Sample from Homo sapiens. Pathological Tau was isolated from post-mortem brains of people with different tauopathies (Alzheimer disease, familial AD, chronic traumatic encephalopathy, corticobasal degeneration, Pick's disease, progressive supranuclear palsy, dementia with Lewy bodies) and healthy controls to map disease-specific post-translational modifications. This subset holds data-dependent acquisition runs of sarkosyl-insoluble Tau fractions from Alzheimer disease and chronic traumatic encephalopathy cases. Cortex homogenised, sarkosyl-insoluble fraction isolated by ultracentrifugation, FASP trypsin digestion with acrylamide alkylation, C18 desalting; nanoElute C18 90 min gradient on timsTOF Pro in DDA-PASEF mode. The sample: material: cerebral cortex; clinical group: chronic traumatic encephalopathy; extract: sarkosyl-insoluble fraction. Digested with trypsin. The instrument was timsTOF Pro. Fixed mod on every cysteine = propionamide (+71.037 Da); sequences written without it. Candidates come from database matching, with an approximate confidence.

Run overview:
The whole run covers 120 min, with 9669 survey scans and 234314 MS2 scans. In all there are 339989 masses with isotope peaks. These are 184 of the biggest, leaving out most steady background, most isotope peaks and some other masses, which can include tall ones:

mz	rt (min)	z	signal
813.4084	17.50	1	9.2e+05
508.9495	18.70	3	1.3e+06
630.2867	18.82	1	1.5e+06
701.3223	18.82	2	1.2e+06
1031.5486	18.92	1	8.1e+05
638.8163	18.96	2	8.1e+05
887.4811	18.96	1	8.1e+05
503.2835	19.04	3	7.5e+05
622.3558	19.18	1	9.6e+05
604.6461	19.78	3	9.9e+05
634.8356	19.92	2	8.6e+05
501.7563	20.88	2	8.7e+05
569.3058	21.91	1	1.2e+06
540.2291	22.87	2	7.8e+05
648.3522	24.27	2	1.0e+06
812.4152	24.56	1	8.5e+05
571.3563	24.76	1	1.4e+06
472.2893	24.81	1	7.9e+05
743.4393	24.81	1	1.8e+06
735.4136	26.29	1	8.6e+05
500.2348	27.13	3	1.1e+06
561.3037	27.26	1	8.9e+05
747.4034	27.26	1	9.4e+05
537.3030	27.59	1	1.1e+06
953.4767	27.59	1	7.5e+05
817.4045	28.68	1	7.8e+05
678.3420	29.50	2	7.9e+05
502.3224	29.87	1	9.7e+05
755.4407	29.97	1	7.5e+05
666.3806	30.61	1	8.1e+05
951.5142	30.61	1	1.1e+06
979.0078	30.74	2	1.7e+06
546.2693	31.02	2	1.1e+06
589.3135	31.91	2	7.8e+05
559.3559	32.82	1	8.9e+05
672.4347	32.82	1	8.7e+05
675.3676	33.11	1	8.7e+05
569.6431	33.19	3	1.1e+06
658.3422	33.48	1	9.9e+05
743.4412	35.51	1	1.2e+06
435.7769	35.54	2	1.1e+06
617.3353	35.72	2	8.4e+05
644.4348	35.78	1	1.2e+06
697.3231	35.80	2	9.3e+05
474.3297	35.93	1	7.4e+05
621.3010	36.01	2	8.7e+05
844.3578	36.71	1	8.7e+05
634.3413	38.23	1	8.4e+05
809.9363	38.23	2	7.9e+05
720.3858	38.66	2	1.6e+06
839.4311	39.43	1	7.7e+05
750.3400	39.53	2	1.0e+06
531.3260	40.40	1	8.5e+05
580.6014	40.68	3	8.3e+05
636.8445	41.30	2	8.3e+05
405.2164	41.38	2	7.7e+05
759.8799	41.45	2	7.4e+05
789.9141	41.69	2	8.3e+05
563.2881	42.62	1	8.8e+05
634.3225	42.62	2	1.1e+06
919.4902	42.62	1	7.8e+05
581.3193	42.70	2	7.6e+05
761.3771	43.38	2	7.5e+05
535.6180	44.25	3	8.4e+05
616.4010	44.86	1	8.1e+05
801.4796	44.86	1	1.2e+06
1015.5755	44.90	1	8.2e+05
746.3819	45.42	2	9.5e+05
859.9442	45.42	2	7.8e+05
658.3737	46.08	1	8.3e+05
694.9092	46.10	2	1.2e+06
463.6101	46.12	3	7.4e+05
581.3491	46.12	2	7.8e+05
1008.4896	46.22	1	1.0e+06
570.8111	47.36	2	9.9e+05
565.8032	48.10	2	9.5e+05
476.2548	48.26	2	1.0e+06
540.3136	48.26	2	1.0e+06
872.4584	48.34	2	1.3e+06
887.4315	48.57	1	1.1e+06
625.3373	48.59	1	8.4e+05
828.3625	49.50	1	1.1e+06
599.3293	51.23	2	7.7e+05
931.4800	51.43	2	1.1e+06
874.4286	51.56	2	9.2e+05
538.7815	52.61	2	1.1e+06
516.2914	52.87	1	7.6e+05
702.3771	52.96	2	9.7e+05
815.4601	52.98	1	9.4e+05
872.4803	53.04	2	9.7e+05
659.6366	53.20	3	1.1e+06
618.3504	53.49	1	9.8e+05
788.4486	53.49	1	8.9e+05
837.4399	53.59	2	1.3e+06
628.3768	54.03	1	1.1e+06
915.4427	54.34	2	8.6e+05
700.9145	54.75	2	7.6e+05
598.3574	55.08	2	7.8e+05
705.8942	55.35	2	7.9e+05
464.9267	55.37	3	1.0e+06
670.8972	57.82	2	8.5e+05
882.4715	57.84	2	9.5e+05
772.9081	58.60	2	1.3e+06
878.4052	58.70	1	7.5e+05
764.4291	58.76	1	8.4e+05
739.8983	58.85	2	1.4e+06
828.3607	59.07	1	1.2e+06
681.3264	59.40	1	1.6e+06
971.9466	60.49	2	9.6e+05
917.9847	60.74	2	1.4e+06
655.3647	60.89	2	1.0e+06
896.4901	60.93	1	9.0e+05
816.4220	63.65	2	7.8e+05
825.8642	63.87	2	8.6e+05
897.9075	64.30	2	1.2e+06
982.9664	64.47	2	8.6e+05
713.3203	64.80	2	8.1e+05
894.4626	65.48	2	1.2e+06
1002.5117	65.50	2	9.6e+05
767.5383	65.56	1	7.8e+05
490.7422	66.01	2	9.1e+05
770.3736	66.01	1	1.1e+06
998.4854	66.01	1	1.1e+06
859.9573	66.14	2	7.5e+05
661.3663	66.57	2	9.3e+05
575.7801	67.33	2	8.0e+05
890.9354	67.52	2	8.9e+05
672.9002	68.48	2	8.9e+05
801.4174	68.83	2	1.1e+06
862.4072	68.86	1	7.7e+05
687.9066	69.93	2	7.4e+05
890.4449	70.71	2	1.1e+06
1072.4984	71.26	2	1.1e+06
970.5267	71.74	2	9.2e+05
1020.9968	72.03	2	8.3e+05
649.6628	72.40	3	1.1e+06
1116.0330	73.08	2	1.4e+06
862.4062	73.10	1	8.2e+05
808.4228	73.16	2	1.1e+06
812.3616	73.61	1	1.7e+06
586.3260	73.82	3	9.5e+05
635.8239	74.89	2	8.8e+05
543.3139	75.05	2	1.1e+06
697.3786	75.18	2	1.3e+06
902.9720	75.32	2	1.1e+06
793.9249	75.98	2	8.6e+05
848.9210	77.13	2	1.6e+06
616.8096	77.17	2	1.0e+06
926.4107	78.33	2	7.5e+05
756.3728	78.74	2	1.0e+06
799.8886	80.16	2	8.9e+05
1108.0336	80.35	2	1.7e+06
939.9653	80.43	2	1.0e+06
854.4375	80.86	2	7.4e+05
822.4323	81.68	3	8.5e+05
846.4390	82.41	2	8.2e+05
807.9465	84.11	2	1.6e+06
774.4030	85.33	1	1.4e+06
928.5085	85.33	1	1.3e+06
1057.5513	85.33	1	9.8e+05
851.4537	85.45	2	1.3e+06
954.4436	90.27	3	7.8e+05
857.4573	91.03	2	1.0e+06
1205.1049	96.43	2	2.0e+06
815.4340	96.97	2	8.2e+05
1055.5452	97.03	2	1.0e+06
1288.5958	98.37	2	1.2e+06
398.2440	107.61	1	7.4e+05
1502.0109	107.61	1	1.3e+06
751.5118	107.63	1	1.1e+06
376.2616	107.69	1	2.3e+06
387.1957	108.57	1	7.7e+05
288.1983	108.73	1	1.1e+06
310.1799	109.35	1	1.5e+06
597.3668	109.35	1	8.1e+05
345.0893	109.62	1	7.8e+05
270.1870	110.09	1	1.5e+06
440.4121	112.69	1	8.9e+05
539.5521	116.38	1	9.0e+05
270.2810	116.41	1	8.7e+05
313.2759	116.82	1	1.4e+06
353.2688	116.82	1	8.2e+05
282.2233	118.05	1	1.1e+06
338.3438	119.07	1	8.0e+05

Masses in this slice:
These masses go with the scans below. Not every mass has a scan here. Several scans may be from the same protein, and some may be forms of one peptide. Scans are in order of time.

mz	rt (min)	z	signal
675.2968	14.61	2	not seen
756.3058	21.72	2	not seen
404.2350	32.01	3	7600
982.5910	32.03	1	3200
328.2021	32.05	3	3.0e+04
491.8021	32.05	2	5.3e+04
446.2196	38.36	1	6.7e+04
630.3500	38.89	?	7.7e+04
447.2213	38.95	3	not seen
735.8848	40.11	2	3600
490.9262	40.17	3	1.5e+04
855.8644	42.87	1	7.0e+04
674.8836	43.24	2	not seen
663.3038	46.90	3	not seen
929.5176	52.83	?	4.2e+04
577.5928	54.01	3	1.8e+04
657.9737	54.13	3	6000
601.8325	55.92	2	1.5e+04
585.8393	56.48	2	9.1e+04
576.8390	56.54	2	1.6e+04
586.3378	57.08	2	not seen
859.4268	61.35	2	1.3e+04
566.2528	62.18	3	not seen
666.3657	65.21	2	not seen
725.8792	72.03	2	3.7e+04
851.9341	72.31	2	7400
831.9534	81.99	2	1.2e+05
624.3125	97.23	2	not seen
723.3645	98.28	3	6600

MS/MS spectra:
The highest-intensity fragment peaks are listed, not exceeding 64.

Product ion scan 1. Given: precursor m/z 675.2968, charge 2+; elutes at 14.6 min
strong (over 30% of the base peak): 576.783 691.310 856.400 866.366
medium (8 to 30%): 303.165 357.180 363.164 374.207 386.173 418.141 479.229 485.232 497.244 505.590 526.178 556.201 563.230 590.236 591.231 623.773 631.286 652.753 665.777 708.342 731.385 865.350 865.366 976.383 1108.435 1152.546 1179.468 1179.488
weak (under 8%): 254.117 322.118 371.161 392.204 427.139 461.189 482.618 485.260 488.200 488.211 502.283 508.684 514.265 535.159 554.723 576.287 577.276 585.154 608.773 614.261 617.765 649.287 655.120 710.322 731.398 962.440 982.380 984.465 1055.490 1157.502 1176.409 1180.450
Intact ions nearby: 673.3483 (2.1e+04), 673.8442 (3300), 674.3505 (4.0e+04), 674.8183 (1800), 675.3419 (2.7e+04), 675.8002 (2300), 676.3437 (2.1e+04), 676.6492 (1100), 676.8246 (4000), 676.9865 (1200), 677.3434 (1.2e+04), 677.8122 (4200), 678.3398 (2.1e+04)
Call: AVADQCPDSACK
Estimated confidence: very high
Source protein: Catenin alpha-2 (CTNNA2, P26232)
Matched peaks: b4 (357.180), y4 (479.229), b5 (485.232), y8-H2O^2 (488.200), y9^2 (554.723), y10^2 (590.236), y6 (691.310), y7 (865.350), y8-NH3 (976.383), y9 (1108.435), y10 (1179.468)

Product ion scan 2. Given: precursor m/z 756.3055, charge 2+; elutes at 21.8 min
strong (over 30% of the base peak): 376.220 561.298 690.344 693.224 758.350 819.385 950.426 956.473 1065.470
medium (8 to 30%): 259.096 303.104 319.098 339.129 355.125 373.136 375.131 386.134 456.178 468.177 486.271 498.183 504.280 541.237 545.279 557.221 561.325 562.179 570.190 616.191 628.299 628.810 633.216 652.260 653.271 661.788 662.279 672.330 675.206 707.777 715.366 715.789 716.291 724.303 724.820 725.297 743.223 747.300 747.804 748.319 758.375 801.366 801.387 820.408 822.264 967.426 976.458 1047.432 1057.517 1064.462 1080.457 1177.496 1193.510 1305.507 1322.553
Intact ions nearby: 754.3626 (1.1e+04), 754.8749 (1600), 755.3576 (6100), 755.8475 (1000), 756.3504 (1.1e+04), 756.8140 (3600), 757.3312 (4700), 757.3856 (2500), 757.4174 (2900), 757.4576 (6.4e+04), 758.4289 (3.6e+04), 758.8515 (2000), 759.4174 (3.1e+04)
Call: [+42.0106]-M[+15.9949]EENMEEGQTQK
Estimated confidence: very high
Source protein: Neuronal membrane glycoprotein M6-a (GPM6A, P51674)
Matched peaks: b2 (319.098), internal-EEN-H2O (355.125), internal-EEN (373.136), internal-ENM (375.131), y3 (376.220), y4-H2O (486.271), b4-CH4SO (498.183), y4 (504.280), y5 (561.298), b4 (562.179), y11-NH3^2 (653.271), y11^2 (661.788), y6-H2O (672.330), b5-H2O (675.206), y6 (690.344), b5 (693.224), parent-CH4SO^2 (724.303), parent-H2O^2 (747.300), parent-H2O^2 iso1 (747.804), y7-H2O (801.366), y7 (819.385), b6 (822.264), y8 (950.426), y9-NH3 (1047.432), y9 (1064.462), y10 (1193.510), y11-NH3 (1305.507), y11 (1322.553)

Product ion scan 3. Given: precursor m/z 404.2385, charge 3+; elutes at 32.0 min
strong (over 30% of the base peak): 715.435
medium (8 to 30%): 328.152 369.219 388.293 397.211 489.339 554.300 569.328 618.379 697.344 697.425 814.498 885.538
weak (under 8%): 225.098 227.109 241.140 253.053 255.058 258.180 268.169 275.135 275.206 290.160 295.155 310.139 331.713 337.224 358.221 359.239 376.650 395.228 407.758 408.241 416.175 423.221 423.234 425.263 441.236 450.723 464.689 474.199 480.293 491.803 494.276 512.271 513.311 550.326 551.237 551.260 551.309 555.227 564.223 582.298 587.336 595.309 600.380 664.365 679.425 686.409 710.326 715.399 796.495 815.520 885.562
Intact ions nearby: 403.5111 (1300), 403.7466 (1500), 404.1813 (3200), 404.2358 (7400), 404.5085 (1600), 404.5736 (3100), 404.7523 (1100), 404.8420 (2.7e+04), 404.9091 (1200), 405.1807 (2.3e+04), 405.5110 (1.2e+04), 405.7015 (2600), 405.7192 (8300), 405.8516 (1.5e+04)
Call: EVPAVPETLKK
Estimated confidence: very high
Source protein: Large ribosomal subunit protein uL30 (RPL7, P18124)
Matched peaks: y2-NH3 (258.180), y2 (275.206), internal-PET-H2O (310.139), internal-PET (328.152), y6^2 (358.221), y3 (388.293), b4 (397.211), y7^2 (407.758), internal-PETL (441.236), y4 (489.339), y9^2 (491.803), internal-PETLK (569.328), internal-PAVPET (595.309), y5-H2O (600.380), y5 (618.379), y6-H2O (697.425), y6 (715.435), y7-H2O (796.495), y7 (814.498), y8 (885.538)

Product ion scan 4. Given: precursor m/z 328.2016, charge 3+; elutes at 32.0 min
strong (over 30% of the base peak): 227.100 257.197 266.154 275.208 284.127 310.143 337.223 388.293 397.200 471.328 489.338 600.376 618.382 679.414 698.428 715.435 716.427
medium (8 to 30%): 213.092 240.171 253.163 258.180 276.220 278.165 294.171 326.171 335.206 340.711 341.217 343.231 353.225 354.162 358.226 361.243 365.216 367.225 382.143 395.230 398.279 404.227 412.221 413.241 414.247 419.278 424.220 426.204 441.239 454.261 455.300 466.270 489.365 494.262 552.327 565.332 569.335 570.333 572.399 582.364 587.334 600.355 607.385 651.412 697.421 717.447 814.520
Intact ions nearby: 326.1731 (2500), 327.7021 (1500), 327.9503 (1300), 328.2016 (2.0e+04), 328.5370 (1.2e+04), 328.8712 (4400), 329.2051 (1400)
Relative to scan 3, this peptide measures about 228.11 Da lighter. Recurring here: scan 3's y2, y3, y4, y5, y6 and y6^2.
Call: PAVPETLKK
Estimated confidence: very high
Source protein: Large ribosomal subunit protein uL30 (RPL7, P18124)
Matched peaks: a3 (240.171), y2-H2O (257.197), y2-NH3 (258.180), y2 (275.208), internal-VPE (326.171), a4 (337.223), y6^2 (358.226), b4 (365.216), y3 (388.293), internal-PETL (441.239), a5 (466.270), y4-H2O (471.328), y4 (489.338), b5 (494.262), y5-H2O (600.376), y5 (618.382), y6-H2O (697.421), y6 (715.435)

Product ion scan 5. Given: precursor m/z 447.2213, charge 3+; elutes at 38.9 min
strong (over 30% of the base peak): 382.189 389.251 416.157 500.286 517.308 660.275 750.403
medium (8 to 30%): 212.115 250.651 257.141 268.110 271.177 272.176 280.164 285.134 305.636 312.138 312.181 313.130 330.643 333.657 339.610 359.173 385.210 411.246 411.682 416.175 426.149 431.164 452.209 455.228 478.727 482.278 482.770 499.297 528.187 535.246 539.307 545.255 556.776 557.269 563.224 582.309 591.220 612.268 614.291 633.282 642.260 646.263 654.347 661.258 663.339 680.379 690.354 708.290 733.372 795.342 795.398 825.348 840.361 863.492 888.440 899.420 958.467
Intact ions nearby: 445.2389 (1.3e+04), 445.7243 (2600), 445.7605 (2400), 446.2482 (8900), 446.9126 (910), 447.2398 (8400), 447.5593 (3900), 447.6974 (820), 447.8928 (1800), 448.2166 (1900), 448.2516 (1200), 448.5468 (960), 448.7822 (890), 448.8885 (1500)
Call: PFHYDYQTLR
Estimated confidence: very high
Source protein: FXYD domain-containing ion transport regulator 6 (FXYD6, Q9H0Q3)
Matched peaks: internal-FH-CO (257.141), y2-NH3 (271.177), internal-FH (285.134), b5^2 (330.643), b3 (382.189), y3 (389.251), internal-HYD (416.157), y4-H2O (499.297), y4-NH3 (500.286), y4 (517.308), b4 (545.255), internal-FHYD (563.224), b5-H2O (642.260), b5 (660.275), y5-NH3 (663.339), y5 (680.379), y6 (795.398), y7 (958.467)

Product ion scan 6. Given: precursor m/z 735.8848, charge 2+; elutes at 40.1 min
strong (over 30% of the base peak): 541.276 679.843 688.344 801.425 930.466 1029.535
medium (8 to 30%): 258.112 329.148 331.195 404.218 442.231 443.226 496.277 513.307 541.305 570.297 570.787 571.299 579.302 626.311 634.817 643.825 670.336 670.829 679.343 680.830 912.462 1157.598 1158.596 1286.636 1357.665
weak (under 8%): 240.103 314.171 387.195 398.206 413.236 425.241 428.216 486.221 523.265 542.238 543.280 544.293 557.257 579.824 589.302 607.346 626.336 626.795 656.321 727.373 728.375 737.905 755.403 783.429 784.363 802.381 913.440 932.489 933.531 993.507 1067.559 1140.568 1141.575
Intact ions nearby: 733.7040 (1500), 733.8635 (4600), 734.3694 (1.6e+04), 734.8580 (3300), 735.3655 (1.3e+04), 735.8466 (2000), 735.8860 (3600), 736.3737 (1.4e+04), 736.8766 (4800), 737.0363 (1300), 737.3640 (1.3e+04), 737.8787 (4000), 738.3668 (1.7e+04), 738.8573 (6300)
Call: IAEQVEIFHQEK
Estimated confidence: very high
Source protein: Catenin alpha-2 (CTNNA2, P26232)
Matched peaks: b3 (314.171), internal-AEQ (329.148), y3-NH3 (387.195), y3 (404.218), internal-AEQV (428.216), b4 (442.231), internal-EQVE (486.221), a5 (513.307), y4-H2O (523.265), y4 (541.276), b5 (541.305), internal-FHQE (542.238), y9-H2O^2 (570.297), y9-NH3^2 (570.787), y9^2 (579.302), b10-H2O^2 (589.302), y10-H2O^2 (634.817), y10^2 (643.825), b6 (670.336), y11-NH3^2 (670.829), y11^2 (679.343), y11^2 iso1 (679.843), y5 (688.344), parent-NH3^2 (727.373), b7 (783.429), y6 (801.425), y7-H2O (912.462), y7-NH3 (913.440), y7 (930.466), y8 (1029.535), b9 (1067.559), y9-NH3 (1140.568), y9-NH3 iso1 (1141.575), y9 (1157.598), y9 iso1 (1158.596), y10 (1286.636), y11 (1357.665)

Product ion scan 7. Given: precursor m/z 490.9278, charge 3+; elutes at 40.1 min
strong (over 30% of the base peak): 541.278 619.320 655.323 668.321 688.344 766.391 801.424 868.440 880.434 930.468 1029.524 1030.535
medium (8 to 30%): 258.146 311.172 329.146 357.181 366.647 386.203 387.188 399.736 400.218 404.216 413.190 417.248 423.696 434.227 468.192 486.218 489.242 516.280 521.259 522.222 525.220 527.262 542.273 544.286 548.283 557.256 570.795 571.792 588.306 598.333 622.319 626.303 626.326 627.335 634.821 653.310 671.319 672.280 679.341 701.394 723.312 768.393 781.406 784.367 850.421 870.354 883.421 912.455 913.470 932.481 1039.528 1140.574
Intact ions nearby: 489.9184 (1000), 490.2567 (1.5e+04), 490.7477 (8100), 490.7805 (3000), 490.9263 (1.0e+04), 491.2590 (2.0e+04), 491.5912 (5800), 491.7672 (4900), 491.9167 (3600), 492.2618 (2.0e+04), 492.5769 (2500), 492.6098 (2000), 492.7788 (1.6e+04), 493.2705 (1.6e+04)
The same neutral mass as scan 6, at another charge and at about the same time. The peaks in common include that scan's y3, y4, y5, y6, y7, y8 and y11^2.
Call: IAEQVEIFHQEK
Estimated confidence: very high
Source protein: Catenin alpha-2 (CTNNA2, P26232)
Matched peaks: y2-H2O (258.146), internal-AEQ (329.146), y3-H2O (386.203), y3-NH3 (387.188), y3 (404.216), internal-FHQ (413.190), internal-EQVE (486.218), internal-EIFH (527.262), y4 (541.278), y9-NH3^2 (570.795), y10-H2O^2 (634.821), b6-NH3 (653.310), y5-NH3 (671.319), y11^2 (679.341), y5 (688.344), b7-NH3 (766.391), y6 (801.424), y7-H2O (912.455), b8-NH3 (913.470), y7 (930.468), y8 (1029.524), y8 iso1 (1030.535), y9-NH3 (1140.574)
Looks chimeric with: VNFAMNVGK/2 at m/z 490.26, with y4 (417.248), y5 (548.283), y6 (619.320), y8 (880.434)

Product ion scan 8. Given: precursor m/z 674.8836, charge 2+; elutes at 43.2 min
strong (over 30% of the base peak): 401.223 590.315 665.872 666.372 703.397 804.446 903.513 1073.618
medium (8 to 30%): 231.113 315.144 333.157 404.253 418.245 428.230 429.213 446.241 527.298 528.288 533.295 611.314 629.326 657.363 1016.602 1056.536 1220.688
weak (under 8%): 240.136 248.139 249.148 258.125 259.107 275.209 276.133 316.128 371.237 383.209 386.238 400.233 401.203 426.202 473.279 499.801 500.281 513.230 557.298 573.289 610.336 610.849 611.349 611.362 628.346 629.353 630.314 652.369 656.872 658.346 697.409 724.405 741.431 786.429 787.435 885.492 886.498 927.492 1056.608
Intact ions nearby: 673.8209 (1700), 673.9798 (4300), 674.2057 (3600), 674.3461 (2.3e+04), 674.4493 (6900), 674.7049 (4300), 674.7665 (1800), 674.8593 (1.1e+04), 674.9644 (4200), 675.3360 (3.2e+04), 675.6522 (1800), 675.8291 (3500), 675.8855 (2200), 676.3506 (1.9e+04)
Call: QFGIVTIGEEKK
Estimated confidence: very high
Source protein: Neuronal membrane glycoprotein M6-a (GPM6A, P51674)
Matched peaks: a2 (248.139), b2-H2O (258.125), b2-NH3 (259.107), y2 (275.209), b2 (276.133), b3-H2O (315.144), b3-NH3 (316.128), b3 (333.157), y3-H2O (386.238), internal-TIGE (401.203), y3 (404.253), a4 (418.245), b4-H2O (428.230), b4-NH3 (429.213), b4 (446.241), y9-H2O^2 (499.801), b5-H2O (527.298), b5-NH3 (528.288), y4 (533.295), y5-NH3 (573.289), y5 (590.315), y11^2 (610.849), y11^2 iso1 (611.349), b6-H2O (628.346), b6-NH3 (629.326), parent-H2O^2 (665.872), parent-NH3^2 (666.372), y6 (703.397), b7-H2O (741.431), y7-H2O (786.429), y7-NH3 (787.435), y7 (804.446), y8-H2O (885.492), y8-NH3 (886.498), y8 (903.513), b9-H2O (927.492), y9 (1016.602), b10-H2O (1056.536), y10-NH3 (1056.608), y10 (1073.618), y11 (1220.688)

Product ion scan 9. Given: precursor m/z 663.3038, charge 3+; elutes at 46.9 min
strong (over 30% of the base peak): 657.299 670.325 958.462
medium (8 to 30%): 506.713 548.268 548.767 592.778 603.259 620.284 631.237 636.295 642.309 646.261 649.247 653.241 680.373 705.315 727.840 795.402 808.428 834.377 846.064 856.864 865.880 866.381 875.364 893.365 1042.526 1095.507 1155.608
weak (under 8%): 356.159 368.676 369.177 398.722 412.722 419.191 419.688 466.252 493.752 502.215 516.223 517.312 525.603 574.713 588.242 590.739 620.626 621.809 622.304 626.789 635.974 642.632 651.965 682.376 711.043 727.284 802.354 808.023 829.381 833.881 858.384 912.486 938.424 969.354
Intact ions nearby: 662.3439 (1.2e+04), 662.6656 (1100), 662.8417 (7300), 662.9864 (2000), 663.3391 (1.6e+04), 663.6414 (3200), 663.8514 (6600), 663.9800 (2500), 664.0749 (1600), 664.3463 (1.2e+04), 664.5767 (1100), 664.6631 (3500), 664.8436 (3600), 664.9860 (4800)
Compared with scan 5, this peptide measures about 648.25 Da heavier. The peaks in common include that scan's y4, y5, y6 and y7.
Call: EKEM[+15.9949]DPFHYDYQTLR
Estimated confidence: very high
Source protein: FXYD domain-containing ion transport regulator 6 (FXYD6, Q9H0Q3)
Matched peaks: b3-H2O (369.177), b8-H2O^2 (506.713), y4 (517.312), y8^2 (548.268), y8^2 iso1 (548.767), b9-H2O^2 (588.242), y14^3 (620.284), y9^2 (621.809), b5-H2O (631.237), b10-NH3^2 (646.261), b5 (649.247), parent-H2O^3 (657.299), y10^2 (670.325), y5 (680.373), b11-H2O^2 (727.284), y11^2 (727.840), y6 (795.402), y13-CH4SO^2 (833.881), y13-CH4SO^2 iso1 (834.377), y13-H2O^2 (856.864), y13^2 (865.880), y13^2 iso1 (866.381), b7-H2O (875.364), b7 (893.365), y7 (958.462), y8 (1095.507)

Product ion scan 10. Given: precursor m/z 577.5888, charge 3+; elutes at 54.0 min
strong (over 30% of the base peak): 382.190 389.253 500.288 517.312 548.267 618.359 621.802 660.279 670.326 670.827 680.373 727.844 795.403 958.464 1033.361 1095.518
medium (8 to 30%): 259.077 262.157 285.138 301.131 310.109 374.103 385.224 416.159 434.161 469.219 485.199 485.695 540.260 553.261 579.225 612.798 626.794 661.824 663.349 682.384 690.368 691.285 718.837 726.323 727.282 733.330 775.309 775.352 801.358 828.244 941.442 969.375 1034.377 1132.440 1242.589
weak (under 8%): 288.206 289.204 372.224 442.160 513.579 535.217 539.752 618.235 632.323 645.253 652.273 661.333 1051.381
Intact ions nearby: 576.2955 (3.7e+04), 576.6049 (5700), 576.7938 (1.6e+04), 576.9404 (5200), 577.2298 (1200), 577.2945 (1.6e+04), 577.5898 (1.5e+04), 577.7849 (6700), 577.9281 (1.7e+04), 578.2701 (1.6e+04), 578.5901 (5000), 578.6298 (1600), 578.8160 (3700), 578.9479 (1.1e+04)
Against scan 9, this peptide measures about 257.15 Da lighter. The peaks in common include that scan's y5, y6, y7, y8, y8^2, y9^2, y10^2 and y11^2.
Call: EM[+15.9949]DPFHYDYQTLR
Estimated confidence: very high
Source protein: FXYD domain-containing ion transport regulator 6 (FXYD6, Q9H0Q3)
Matched peaks: b2-H2O (259.077), y2 (288.206), internal-HY (301.131), y3-NH3 (372.224), b3-H2O (374.103), internal-PFH (382.190), y3 (389.253), internal-HYD (416.159), internal-YDY (442.160), y4-NH3 (500.288), y4 (517.312), y8-NH3^2 (539.752), y8^2 (548.267), internal-HYDY (579.225), y9-H2O^2 (612.798), y9^2 (621.802), internal-PFHYD (660.279), y5-NH3 (663.349), y10^2 (670.326), y10^2 iso1 (670.827), y5 (680.373), y11-H2O^2 (718.837), y11^2 (727.844), y6 (795.403), y12^2 (801.358), y7-NH3 (941.442), y7 (958.464), b8-H2O (1033.361), b8 (1051.381), y8 (1095.518), y9 (1242.589)

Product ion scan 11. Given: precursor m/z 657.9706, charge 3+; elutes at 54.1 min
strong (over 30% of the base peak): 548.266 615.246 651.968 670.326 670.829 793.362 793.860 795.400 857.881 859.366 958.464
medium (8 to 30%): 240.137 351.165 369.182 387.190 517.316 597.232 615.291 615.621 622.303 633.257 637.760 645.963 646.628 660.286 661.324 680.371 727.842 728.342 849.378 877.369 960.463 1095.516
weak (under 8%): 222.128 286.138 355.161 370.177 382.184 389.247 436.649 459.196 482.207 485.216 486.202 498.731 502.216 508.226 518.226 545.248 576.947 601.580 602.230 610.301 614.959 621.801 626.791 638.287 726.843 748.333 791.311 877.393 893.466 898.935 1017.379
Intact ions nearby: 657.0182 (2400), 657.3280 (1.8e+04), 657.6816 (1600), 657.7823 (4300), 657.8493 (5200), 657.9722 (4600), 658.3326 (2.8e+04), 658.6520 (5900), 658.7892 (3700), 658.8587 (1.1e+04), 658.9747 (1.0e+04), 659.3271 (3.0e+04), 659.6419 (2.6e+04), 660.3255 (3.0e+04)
Relative to scan 9, this peptide measures about 16.00 Da lighter. The peaks in common include scan 9's y5, y6, y7, y8, y8^2, y9^2, y10^2 and y11^2. Moved by the same mass, divided by the ion's charge: that scan's b5 to 633.257, b7 to 877.369, y13^2 to 857.881, y14^3 to 614.959.
Call: EKEMDPFHYDYQTLR
Estimated confidence: very high
Source protein: FXYD domain-containing ion transport regulator 6 (FXYD6, Q9H0Q3)
Matched peaks: b2-H2O (240.137), b3-H2O (369.182), b3 (387.190), y3 (389.247), y4 (517.316), b4 (518.226), internal-PFHY (545.248), y8^2 (548.266), y14^3 (614.959), b5-H2O (615.246), y14^3 iso1 (615.291), y14^3 iso2 (615.621), y9^2 (621.801), b5 (633.257), b10-H2O^2 (637.760), parent-H2O^3 (651.968), y10-H2O^2 (661.324), y10^2 (670.326), y10^2 iso1 (670.829), y5 (680.371), y11^2 (727.842), y11^2 iso1 (728.342), y12^2 (793.362), y12^2 iso1 (793.860), y6 (795.400), y13-NH3^2 (849.378), y13^2 (857.881), b7-H2O (859.366), b7 (877.369), y7 (958.464), y8 (1095.516)

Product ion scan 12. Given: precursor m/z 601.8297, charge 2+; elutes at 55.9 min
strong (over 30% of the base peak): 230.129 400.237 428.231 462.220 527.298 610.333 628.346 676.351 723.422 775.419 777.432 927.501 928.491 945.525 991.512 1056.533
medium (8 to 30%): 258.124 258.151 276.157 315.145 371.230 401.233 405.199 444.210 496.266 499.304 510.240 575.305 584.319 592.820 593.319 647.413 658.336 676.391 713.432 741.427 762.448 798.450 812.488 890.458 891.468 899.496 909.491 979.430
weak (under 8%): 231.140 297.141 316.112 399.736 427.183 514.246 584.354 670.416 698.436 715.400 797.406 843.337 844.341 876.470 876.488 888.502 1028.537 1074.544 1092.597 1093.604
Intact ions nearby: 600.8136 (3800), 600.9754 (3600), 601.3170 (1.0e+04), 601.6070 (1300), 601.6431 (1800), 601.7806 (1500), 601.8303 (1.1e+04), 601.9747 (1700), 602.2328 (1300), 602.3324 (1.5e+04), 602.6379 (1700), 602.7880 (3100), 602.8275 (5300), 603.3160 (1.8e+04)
Call: unassigned

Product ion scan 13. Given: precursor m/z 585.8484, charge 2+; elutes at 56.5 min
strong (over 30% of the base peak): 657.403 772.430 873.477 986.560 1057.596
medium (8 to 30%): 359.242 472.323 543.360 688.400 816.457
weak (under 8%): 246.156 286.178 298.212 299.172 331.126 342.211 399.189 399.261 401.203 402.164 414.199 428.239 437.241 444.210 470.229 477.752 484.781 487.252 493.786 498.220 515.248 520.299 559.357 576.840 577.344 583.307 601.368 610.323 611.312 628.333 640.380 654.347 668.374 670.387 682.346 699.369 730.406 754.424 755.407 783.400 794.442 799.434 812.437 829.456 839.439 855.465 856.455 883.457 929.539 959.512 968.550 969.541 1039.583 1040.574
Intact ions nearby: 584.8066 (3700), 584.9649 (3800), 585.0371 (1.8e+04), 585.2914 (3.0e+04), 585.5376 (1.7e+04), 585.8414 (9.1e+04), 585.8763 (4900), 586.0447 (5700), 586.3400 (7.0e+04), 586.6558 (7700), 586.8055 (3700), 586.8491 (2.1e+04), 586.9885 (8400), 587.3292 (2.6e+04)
Call: IALTDNALIAR
Estimated confidence: very high
Source protein: Large ribosomal subunit protein uL30 (RPL7, P18124)
Matched peaks: y2 (246.156), internal-ALT (286.178), b3 (298.212), internal-NAL (299.172), internal-TDN (331.126), y3-NH3 (342.211), y3 (359.242), b4 (399.261), internal-ALTD (401.203), internal-TDNA (402.164), internal-DNAL (414.199), y8-H2O^2 (428.239), y8^2 (437.241), internal-LTDN (444.210), y4 (472.323), y9-H2O^2 (484.781), y9^2 (493.786), y10-H2O^2 (520.299), y5 (543.360), parent-H2O^2 (576.840), parent-H2O^2 iso1 (577.344), b6-H2O (610.323), b6-NH3 (611.312), b6 (628.333), y6-NH3 (640.380), y6 (657.403), b7-NH3 (682.346), b7 (699.369), y7-H2O (754.424), y7-NH3 (755.407), y7 (772.430), b8-H2O (794.442), y8-H2O (855.465), y8-NH3 (856.455), y8 (873.477), y9-H2O (968.550), y9-NH3 (969.541), y9 (986.560), y10-H2O (1039.583), y10-NH3 (1040.574), y10 (1057.596)

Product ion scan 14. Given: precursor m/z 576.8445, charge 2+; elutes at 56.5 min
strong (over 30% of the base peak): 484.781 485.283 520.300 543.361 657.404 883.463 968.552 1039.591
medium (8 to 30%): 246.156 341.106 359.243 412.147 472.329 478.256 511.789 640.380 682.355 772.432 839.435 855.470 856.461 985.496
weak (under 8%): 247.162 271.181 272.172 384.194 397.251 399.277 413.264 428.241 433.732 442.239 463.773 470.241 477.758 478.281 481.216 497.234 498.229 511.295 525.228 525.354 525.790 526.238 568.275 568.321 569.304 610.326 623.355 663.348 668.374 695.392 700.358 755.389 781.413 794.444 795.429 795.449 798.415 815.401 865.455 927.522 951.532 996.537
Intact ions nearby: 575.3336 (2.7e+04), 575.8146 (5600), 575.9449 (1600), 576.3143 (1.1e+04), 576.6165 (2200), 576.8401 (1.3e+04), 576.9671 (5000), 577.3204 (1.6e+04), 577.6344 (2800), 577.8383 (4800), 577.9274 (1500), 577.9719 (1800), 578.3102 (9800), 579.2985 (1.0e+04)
Against scan 13, the neutral mass is about 18.01 Da lighter. Recurring here: scan 13's y2, y3, y4, y5, y6 and y7. Moved by the same mass, divided by the ion's charge: that scan's b6 to 610.326, y8 to 855.470, y8^2 to 428.241, y9 to 968.552, y9^2 to 484.781.
Call: IALT[-18.0106]DNALIAR
Estimated confidence: high
Source protein: Large ribosomal subunit protein uL30 (RPL7, P18124)
Matched peaks: y2 (246.156), y3 (359.243), y8^2 (428.241), y4 (472.329), y9^2 (484.781), y10-H2O^2 (511.295), y10-NH3^2 (511.789), y10^2 (520.300), y5 (543.361), parent-NH3^2 (568.321), b6 (610.326), y6-NH3 (640.380), y6 (657.404), b7-H2O (663.348), y7 (772.432), b8 (794.444), y8 (855.470), y9-NH3 (951.532), y9 (968.552), y10 (1039.591)

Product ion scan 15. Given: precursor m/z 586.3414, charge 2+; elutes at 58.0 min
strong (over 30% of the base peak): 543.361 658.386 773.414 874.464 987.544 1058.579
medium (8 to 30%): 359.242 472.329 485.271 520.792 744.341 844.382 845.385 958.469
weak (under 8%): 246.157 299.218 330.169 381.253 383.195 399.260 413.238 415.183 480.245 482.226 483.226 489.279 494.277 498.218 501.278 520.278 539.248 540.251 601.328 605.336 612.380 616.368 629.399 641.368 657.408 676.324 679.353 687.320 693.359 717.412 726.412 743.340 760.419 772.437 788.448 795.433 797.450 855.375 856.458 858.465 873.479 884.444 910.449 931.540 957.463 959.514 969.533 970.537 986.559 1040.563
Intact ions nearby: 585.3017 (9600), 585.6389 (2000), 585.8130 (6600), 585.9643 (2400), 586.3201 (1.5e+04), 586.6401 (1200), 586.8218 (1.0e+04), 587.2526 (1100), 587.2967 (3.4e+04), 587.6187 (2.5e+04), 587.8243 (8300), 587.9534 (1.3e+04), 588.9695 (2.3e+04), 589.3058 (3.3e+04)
Against scan 13, this peptide measures about 0.99 Da heavier. Shared peaks include that scan's b4, y2, y3, y4 and y5. Moved by the same mass, divided by the ion's charge: scan 13's y6 to 658.386, y7 to 773.414, y8 to 874.464, y9 to 987.544, y9^2 to 494.277.
Call: IALTDN[+0.9840]ALIAR
Estimated confidence: very high
Source protein: Large ribosomal subunit protein uL30 (RPL7, P18124)
Matched peaks: y2 (246.157), y3 (359.242), b4-H2O (381.253), b4 (399.260), internal-N[+0.9840]ALI (413.238), internal-DN[+0.9840]AL (415.183), y4 (472.329), y9-H2O^2 (485.271), y9^2 (494.277), y10-H2O^2 (520.792), y5 (543.361), y6-NH3 (641.368), y6 (658.386), y7 (773.414), b8-H2O (795.433), y8-H2O (856.458), y8 (874.464), y9-H2O (969.533), y9-NH3 (970.537), y9 (987.544), y10-H2O (1040.563), y10 (1058.579)

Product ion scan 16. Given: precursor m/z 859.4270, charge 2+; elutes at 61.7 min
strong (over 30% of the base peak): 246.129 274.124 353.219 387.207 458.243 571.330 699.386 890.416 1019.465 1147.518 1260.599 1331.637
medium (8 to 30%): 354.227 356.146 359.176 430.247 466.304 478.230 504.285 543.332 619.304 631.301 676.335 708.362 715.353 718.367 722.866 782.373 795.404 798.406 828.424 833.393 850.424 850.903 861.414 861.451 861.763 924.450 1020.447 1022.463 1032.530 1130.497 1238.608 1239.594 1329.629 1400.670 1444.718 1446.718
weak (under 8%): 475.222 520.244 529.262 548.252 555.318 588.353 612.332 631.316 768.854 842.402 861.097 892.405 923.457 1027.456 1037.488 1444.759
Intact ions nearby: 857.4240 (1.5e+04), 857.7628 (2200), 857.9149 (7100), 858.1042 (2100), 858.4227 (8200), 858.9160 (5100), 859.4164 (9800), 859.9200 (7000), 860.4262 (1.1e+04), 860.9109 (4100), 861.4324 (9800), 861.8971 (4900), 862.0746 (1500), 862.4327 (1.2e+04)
Call: CVIALQEGDVDTLDR
Estimated confidence: very high
Source protein: Catenin alpha-2 (CTNNA2, P26232)
Matched peaks: a2 (246.129), b2 (274.124), b3 (387.207), a4 (430.247), b4 (458.243), y4 (504.285), a5 (543.332), b5 (571.330), y5 (619.304), b6 (699.386), y6 (718.367), y13^2 (722.866), b7 (828.424), y7 (833.393), parent-H2O^2 (850.424), parent-NH3^2 (850.903), y8 (890.416), y9 (1019.465), y10-NH3 (1130.497), y10 (1147.518), y11 (1260.599), y12 (1331.637), y13 (1444.718)

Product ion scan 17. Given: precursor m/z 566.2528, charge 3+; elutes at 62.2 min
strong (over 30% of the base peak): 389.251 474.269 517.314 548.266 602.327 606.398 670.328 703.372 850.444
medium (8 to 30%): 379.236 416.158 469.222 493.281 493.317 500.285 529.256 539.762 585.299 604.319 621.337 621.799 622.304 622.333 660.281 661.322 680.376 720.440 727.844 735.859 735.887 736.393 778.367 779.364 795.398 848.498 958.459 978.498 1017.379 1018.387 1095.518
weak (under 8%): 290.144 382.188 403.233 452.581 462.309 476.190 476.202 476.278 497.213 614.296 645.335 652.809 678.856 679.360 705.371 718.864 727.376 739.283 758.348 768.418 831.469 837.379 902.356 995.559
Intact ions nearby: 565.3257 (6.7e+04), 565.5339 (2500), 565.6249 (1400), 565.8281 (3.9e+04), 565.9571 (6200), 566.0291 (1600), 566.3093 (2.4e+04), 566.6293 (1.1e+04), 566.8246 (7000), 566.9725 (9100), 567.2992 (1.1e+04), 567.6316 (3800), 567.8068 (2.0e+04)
Relative to scan 10, the neutral mass is about 34.01 Da lighter. Recurring here: scan 10's y5, y6, y7, y8, y8^2, y9^2, y10^2 and y11^2. Moved by the same mass: scan 10's b8 to 1017.379.
Call: [-18.0106]-EMDPFHYDYQTLR
Estimated confidence: moderate
Source protein: FXYD domain-containing ion transport regulator 6 (FXYD6, Q9H0Q3), if the peptide is right
Matched peaks: internal-PFH (382.188), y3 (389.251), internal-HYD (416.158), internal-DPFH (497.213), y4-NH3 (500.285), y4 (517.314), y8-NH3^2 (539.762), y8^2 (548.266), y9^2 (621.799), y9^2 iso1 (622.304), internal-PFHYD (660.281), y10-H2O^2 (661.322), y10^2 (670.328), y5 (680.376), y11^2 (727.844), b6 (739.283), y6-NH3 (778.367), y6 (795.398), b7 (902.356), y7 (958.459), b8 (1017.379), b8 iso1 (1018.387), y8 (1095.518)

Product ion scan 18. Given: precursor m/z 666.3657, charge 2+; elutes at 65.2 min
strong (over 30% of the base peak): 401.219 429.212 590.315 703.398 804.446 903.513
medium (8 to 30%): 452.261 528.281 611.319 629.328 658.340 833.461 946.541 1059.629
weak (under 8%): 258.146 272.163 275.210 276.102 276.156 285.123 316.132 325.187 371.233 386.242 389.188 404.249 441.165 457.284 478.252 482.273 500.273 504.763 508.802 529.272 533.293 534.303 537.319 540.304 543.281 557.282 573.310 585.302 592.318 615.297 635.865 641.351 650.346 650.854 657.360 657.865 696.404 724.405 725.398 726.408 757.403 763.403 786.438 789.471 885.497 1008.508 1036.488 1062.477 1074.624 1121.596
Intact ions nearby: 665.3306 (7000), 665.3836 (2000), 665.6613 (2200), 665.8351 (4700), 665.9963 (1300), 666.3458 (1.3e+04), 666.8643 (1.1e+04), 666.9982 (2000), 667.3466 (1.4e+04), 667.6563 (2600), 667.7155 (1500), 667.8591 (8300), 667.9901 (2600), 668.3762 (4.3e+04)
Relative to scan 8, this peptide measures about 17.04 Da lighter. Recurring here: that scan's y2, y3, y4, y5, y6, y7 and y8. Shifted by that mass: that scan's b4 to 429.212.
Call: [-17.0265]-QFGIVTIGEEKK
Estimated confidence: very high
Source protein: Neuronal membrane glycoprotein M6-a (GPM6A, P51674)
Matched peaks: internal-EK (258.146), internal-TIG (272.163), y2 (275.210), b3 (316.132), y3-H2O (386.242), a4 (401.219), y3 (404.249), b4 (429.212), y8^2 (452.261), y9^2 (508.802), b5 (528.281), y4 (533.293), y5 (590.315), b6-H2O (611.319), b6 (629.328), parent-H2O^2 (657.360), parent-H2O^2 iso1 (657.865), y6 (703.398), b7-H2O (724.405), y7-H2O (786.438), y7 (804.446), y8-H2O (885.497), y8 (903.513)

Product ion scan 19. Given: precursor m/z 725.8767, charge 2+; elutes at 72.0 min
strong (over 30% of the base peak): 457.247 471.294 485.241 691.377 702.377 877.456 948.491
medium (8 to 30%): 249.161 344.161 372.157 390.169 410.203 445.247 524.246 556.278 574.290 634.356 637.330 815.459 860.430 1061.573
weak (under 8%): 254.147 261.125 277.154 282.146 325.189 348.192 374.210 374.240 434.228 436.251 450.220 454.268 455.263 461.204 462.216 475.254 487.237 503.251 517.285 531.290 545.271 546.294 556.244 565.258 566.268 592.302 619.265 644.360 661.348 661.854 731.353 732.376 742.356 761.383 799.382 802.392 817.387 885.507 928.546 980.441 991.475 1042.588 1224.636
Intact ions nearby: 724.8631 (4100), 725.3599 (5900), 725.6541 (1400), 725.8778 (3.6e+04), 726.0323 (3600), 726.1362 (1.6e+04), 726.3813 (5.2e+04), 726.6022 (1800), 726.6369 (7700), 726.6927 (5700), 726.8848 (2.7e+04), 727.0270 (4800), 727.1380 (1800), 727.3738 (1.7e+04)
Call: EPYIAWGYPNLK
Estimated confidence: very high
Source protein: Large ribosomal subunit protein uL30 (RPL7, P18124)
Matched peaks: internal-YI-CO (249.161), internal-PY (261.125), internal-YI (277.154), internal-PNL (325.189), internal-YIA (348.192), b3-H2O (372.157), internal-PYI (374.210), y3 (374.240), b3 (390.169), internal-PYIA (445.247), y4-NH3 (454.268), y4 (471.294), a4 (475.254), b4-H2O (485.241), b4 (503.251), y9^2 (531.290), a5 (546.294), b5-H2O (556.278), b5 (574.290), y5 (634.356), y11^2 (661.348), y11^2 iso1 (661.854), y6 (691.377), b6-H2O (742.356), b7-H2O (799.382), b7 (817.387), y7-NH3 (860.430), y7 (877.456), y8 (948.491), b8 (980.441), y9 (1061.573), y10 (1224.636)

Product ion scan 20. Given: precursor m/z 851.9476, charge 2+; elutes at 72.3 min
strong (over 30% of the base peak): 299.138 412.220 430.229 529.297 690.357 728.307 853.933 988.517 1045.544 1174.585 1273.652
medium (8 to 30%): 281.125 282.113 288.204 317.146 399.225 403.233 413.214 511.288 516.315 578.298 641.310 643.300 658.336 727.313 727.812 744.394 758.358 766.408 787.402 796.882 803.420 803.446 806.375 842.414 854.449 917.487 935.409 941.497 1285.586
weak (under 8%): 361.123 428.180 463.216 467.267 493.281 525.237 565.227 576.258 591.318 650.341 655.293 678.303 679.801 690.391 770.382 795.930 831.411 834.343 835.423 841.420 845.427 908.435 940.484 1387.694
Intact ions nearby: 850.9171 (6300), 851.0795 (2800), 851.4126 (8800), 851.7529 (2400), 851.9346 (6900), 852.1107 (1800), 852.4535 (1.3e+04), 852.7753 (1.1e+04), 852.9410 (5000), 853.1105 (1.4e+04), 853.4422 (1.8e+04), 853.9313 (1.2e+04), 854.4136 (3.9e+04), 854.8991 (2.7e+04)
Call: NTTLVEGANLCLDLR
Estimated confidence: very high
Source protein: Neuronal membrane glycoprotein M6-a (GPM6A, P51674)
Matched peaks: y2 (288.204), b3-H2O (299.138), b3 (317.146), internal-LVEG (399.225), y3 (403.233), b4-H2O (412.220), b4 (430.229), b5-H2O (511.288), y4 (516.315), b5 (529.297), b6-NH3 (641.310), b6 (658.336), y5 (690.357), y13^2 (744.394), y6 (803.446), y7 (917.487), y8 (988.517), y9 (1045.544), y10 (1174.585), y11 (1273.652)

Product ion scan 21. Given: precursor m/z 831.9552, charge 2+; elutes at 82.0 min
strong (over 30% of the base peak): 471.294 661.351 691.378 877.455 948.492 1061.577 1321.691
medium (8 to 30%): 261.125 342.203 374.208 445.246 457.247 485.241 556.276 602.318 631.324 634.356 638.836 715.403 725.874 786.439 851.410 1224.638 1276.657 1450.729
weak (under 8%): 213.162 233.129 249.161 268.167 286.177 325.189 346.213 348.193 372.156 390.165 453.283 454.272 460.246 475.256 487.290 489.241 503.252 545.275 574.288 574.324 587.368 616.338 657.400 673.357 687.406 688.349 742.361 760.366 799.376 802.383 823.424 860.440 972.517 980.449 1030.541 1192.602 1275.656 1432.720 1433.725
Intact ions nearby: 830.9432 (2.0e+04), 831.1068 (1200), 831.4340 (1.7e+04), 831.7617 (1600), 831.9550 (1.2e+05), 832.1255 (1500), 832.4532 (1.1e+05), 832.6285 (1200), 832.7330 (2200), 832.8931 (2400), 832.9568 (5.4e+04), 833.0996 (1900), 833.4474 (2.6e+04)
Relative to scan 19, the neutral mass is about 212.16 Da heavier. Shared peaks include scan 19's y4, y5, y6, y7, y8, y9, y10 and y11^2. Moved by the same mass: scan 19's b3 to 602.318 (b5 here), b4 to 715.403 (b6 here), b5 to 786.439 (b7 here), b8 to 1192.602 (b10 here).
Call: IVEPYIAWGYPNLK
Estimated confidence: very high
Source protein: Large ribosomal subunit protein uL30 (RPL7, P18124)
Matched peaks: b2 (213.162), internal-PY-CO (233.129), internal-PY (261.125), internal-PNL (325.189), b3 (342.203), internal-YIA (348.193), internal-EPY-H2O (372.156), internal-PYI (374.208), internal-EPY (390.165), internal-PYIA (445.246), y4-H2O (453.283), y4 (471.294), internal-EPYI (503.252), a5 (574.324), b5 (602.318), internal-PYIAW (631.324), y5 (634.356), y11^2 (661.351), a6 (687.406), internal-PYIAWG (688.349), y6 (691.378), b6 (715.403), y12^2 (725.874), b7 (786.439), y7 (877.455), y8 (948.492), b8 (972.517), y9 (1061.577), b10 (1192.602), y10 (1224.638), y11 (1321.691), y12-H2O (1432.720), y12-H2O iso1 (1433.725), y12 (1450.729)

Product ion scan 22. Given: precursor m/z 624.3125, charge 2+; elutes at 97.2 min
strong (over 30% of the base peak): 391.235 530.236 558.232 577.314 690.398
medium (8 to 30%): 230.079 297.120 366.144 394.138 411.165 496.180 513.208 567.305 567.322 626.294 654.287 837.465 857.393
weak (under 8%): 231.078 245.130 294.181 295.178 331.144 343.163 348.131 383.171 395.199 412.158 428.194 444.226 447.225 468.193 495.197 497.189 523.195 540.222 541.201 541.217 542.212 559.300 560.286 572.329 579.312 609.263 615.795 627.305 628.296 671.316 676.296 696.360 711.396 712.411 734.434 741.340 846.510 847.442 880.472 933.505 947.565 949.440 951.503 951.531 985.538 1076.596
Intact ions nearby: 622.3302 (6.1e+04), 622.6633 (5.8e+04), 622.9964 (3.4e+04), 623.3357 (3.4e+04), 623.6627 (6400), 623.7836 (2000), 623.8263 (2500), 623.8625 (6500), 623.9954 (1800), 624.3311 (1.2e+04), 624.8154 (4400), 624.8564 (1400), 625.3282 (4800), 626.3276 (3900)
Call: [-18.0106]-EANNFLWPFK
Estimated confidence: moderate
Source protein: Large ribosomal subunit protein uL30 (RPL7, P18124), if the peptide is right
Matched peaks: internal-PF (245.130), y2 (294.181), b3 (297.120), a4 (383.171), y3 (391.235), b4-NH3 (394.138), b4 (411.165), a5 (530.236), b5-H2O (540.222), b5-NH3 (541.201), b5 (558.232), y4-H2O (559.300), y4-NH3 (560.286), y4 (577.314), parent-NH3^2 (615.795), b6-NH3 (654.287), b6 (671.316), y5 (690.398), y6 (837.465), b7 (857.393), y7 (951.503)

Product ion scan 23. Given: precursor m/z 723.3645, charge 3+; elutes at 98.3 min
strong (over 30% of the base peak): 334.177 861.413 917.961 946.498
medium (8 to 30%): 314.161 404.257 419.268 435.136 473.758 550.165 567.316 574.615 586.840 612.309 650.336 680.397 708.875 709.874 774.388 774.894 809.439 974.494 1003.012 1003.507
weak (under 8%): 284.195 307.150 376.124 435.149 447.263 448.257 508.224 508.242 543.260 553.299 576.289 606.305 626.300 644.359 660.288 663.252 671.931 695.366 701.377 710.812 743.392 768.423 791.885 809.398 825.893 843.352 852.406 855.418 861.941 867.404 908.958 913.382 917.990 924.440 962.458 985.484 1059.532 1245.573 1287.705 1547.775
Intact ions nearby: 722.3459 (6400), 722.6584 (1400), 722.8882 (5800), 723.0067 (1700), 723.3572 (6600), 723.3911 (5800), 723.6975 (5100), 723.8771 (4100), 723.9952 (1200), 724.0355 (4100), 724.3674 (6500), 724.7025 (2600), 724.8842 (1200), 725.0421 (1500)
Call: YGIICMEDLIHEIYTVGK
Estimated confidence: very high
Source protein: Large ribosomal subunit protein uL30 (RPL7, P18124)
Matched peaks: internal-GII (284.195), b3 (334.177), y4 (404.257), a4 (419.268), internal-CME (435.136), b4 (447.263), y8^2 (473.758), internal-HEIY (543.260), internal-CMED (550.165), y5 (567.316), y10^2 (586.840), y15^3 (612.309), y11^2 (644.359), y6 (680.397), y12^2 (708.875), y13^2 (774.388), y13^2 iso1 (774.894), y7 (809.439), y14-H2O^2 (852.406), y14^2 (861.413), y15-H2O^2 (908.958), y15^2 (917.961), b15-H2O^2 (924.440), y8 (946.498), y16^2 (974.494), y17^2 (1003.012), y17^2 iso1 (1003.507), y11 (1287.705), y13 (1547.775)

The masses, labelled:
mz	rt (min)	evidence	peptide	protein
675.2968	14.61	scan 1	AVADQCPDSACK	CTNNA2
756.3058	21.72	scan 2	[+42.0106]-M[+15.9949]EENMEEGQTQK	GPM6A
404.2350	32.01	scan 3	EVPAVPETLKK	RPL7
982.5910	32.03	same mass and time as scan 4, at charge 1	PAVPETLKK	RPL7
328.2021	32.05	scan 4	PAVPETLKK	RPL7
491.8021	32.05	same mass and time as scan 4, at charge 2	PAVPETLKK	RPL7
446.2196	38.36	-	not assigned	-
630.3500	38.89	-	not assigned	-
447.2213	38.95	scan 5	PFHYDYQTLR	FXYD6
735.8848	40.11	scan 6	IAEQVEIFHQEK	CTNNA2
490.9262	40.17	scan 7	IAEQVEIFHQEK	CTNNA2
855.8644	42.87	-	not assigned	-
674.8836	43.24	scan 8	QFGIVTIGEEKK	GPM6A
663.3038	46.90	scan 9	EKEM[+15.9949]DPFHYDYQTLR	FXYD6
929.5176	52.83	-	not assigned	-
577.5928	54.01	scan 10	EM[+15.9949]DPFHYDYQTLR	FXYD6
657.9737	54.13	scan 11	EKEMDPFHYDYQTLR	FXYD6
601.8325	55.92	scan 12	not assigned	-
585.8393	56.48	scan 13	IALTDNALIAR	RPL7
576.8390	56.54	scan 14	IALT[-18.0106]DNALIAR	RPL7
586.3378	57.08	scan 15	IALTDN[+0.9840]ALIAR	RPL7
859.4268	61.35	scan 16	CVIALQEGDVDTLDR	CTNNA2
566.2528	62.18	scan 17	[-18.0106]-EMDPFHYDYQTLR (uncertain)	FXYD6, if the peptide is right
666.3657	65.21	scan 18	[-17.0265]-QFGIVTIGEEKK	GPM6A
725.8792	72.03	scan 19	EPYIAWGYPNLK	RPL7
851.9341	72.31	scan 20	NTTLVEGANLCLDLR	GPM6A
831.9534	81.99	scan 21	IVEPYIAWGYPNLK	RPL7
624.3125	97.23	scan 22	[-18.0106]-EANNFLWPFK (uncertain)	RPL7, if the peptide is right
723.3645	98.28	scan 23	YGIICMEDLIHEIYTVGK	RPL7

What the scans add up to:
- Scans 1, 6, 7 and 16: 3 peptides of Catenin alpha-2 (CTNNA2, P26232). These scans cover residues 524-538, 683-694 and 761-772 of its 953 residues.
- Scans 2, 8, 18 and 20: 3 peptides of Neuronal membrane glycoprotein M6-a (GPM6A, P51674). These scans cover residues 1-12 and 164-190 of its 278 residues.
- Scans 3, 4, 13, 14, 15, 19, 21 and 23: 6 peptides of Large ribosomal subunit protein uL30 (RPL7, P18124). These scans cover residues 10-20, 135-148, 167-177 and 182-199 of its 248 residues. Scan 22 may belong here too.
- Scans 5, 9, 10 and 11: 3 peptides of FXYD domain-containing ion transport regulator 6 (FXYD6, Q9H0Q3). These scans cover residues 24-38 of its 95 residues. Scan 17 may belong here too.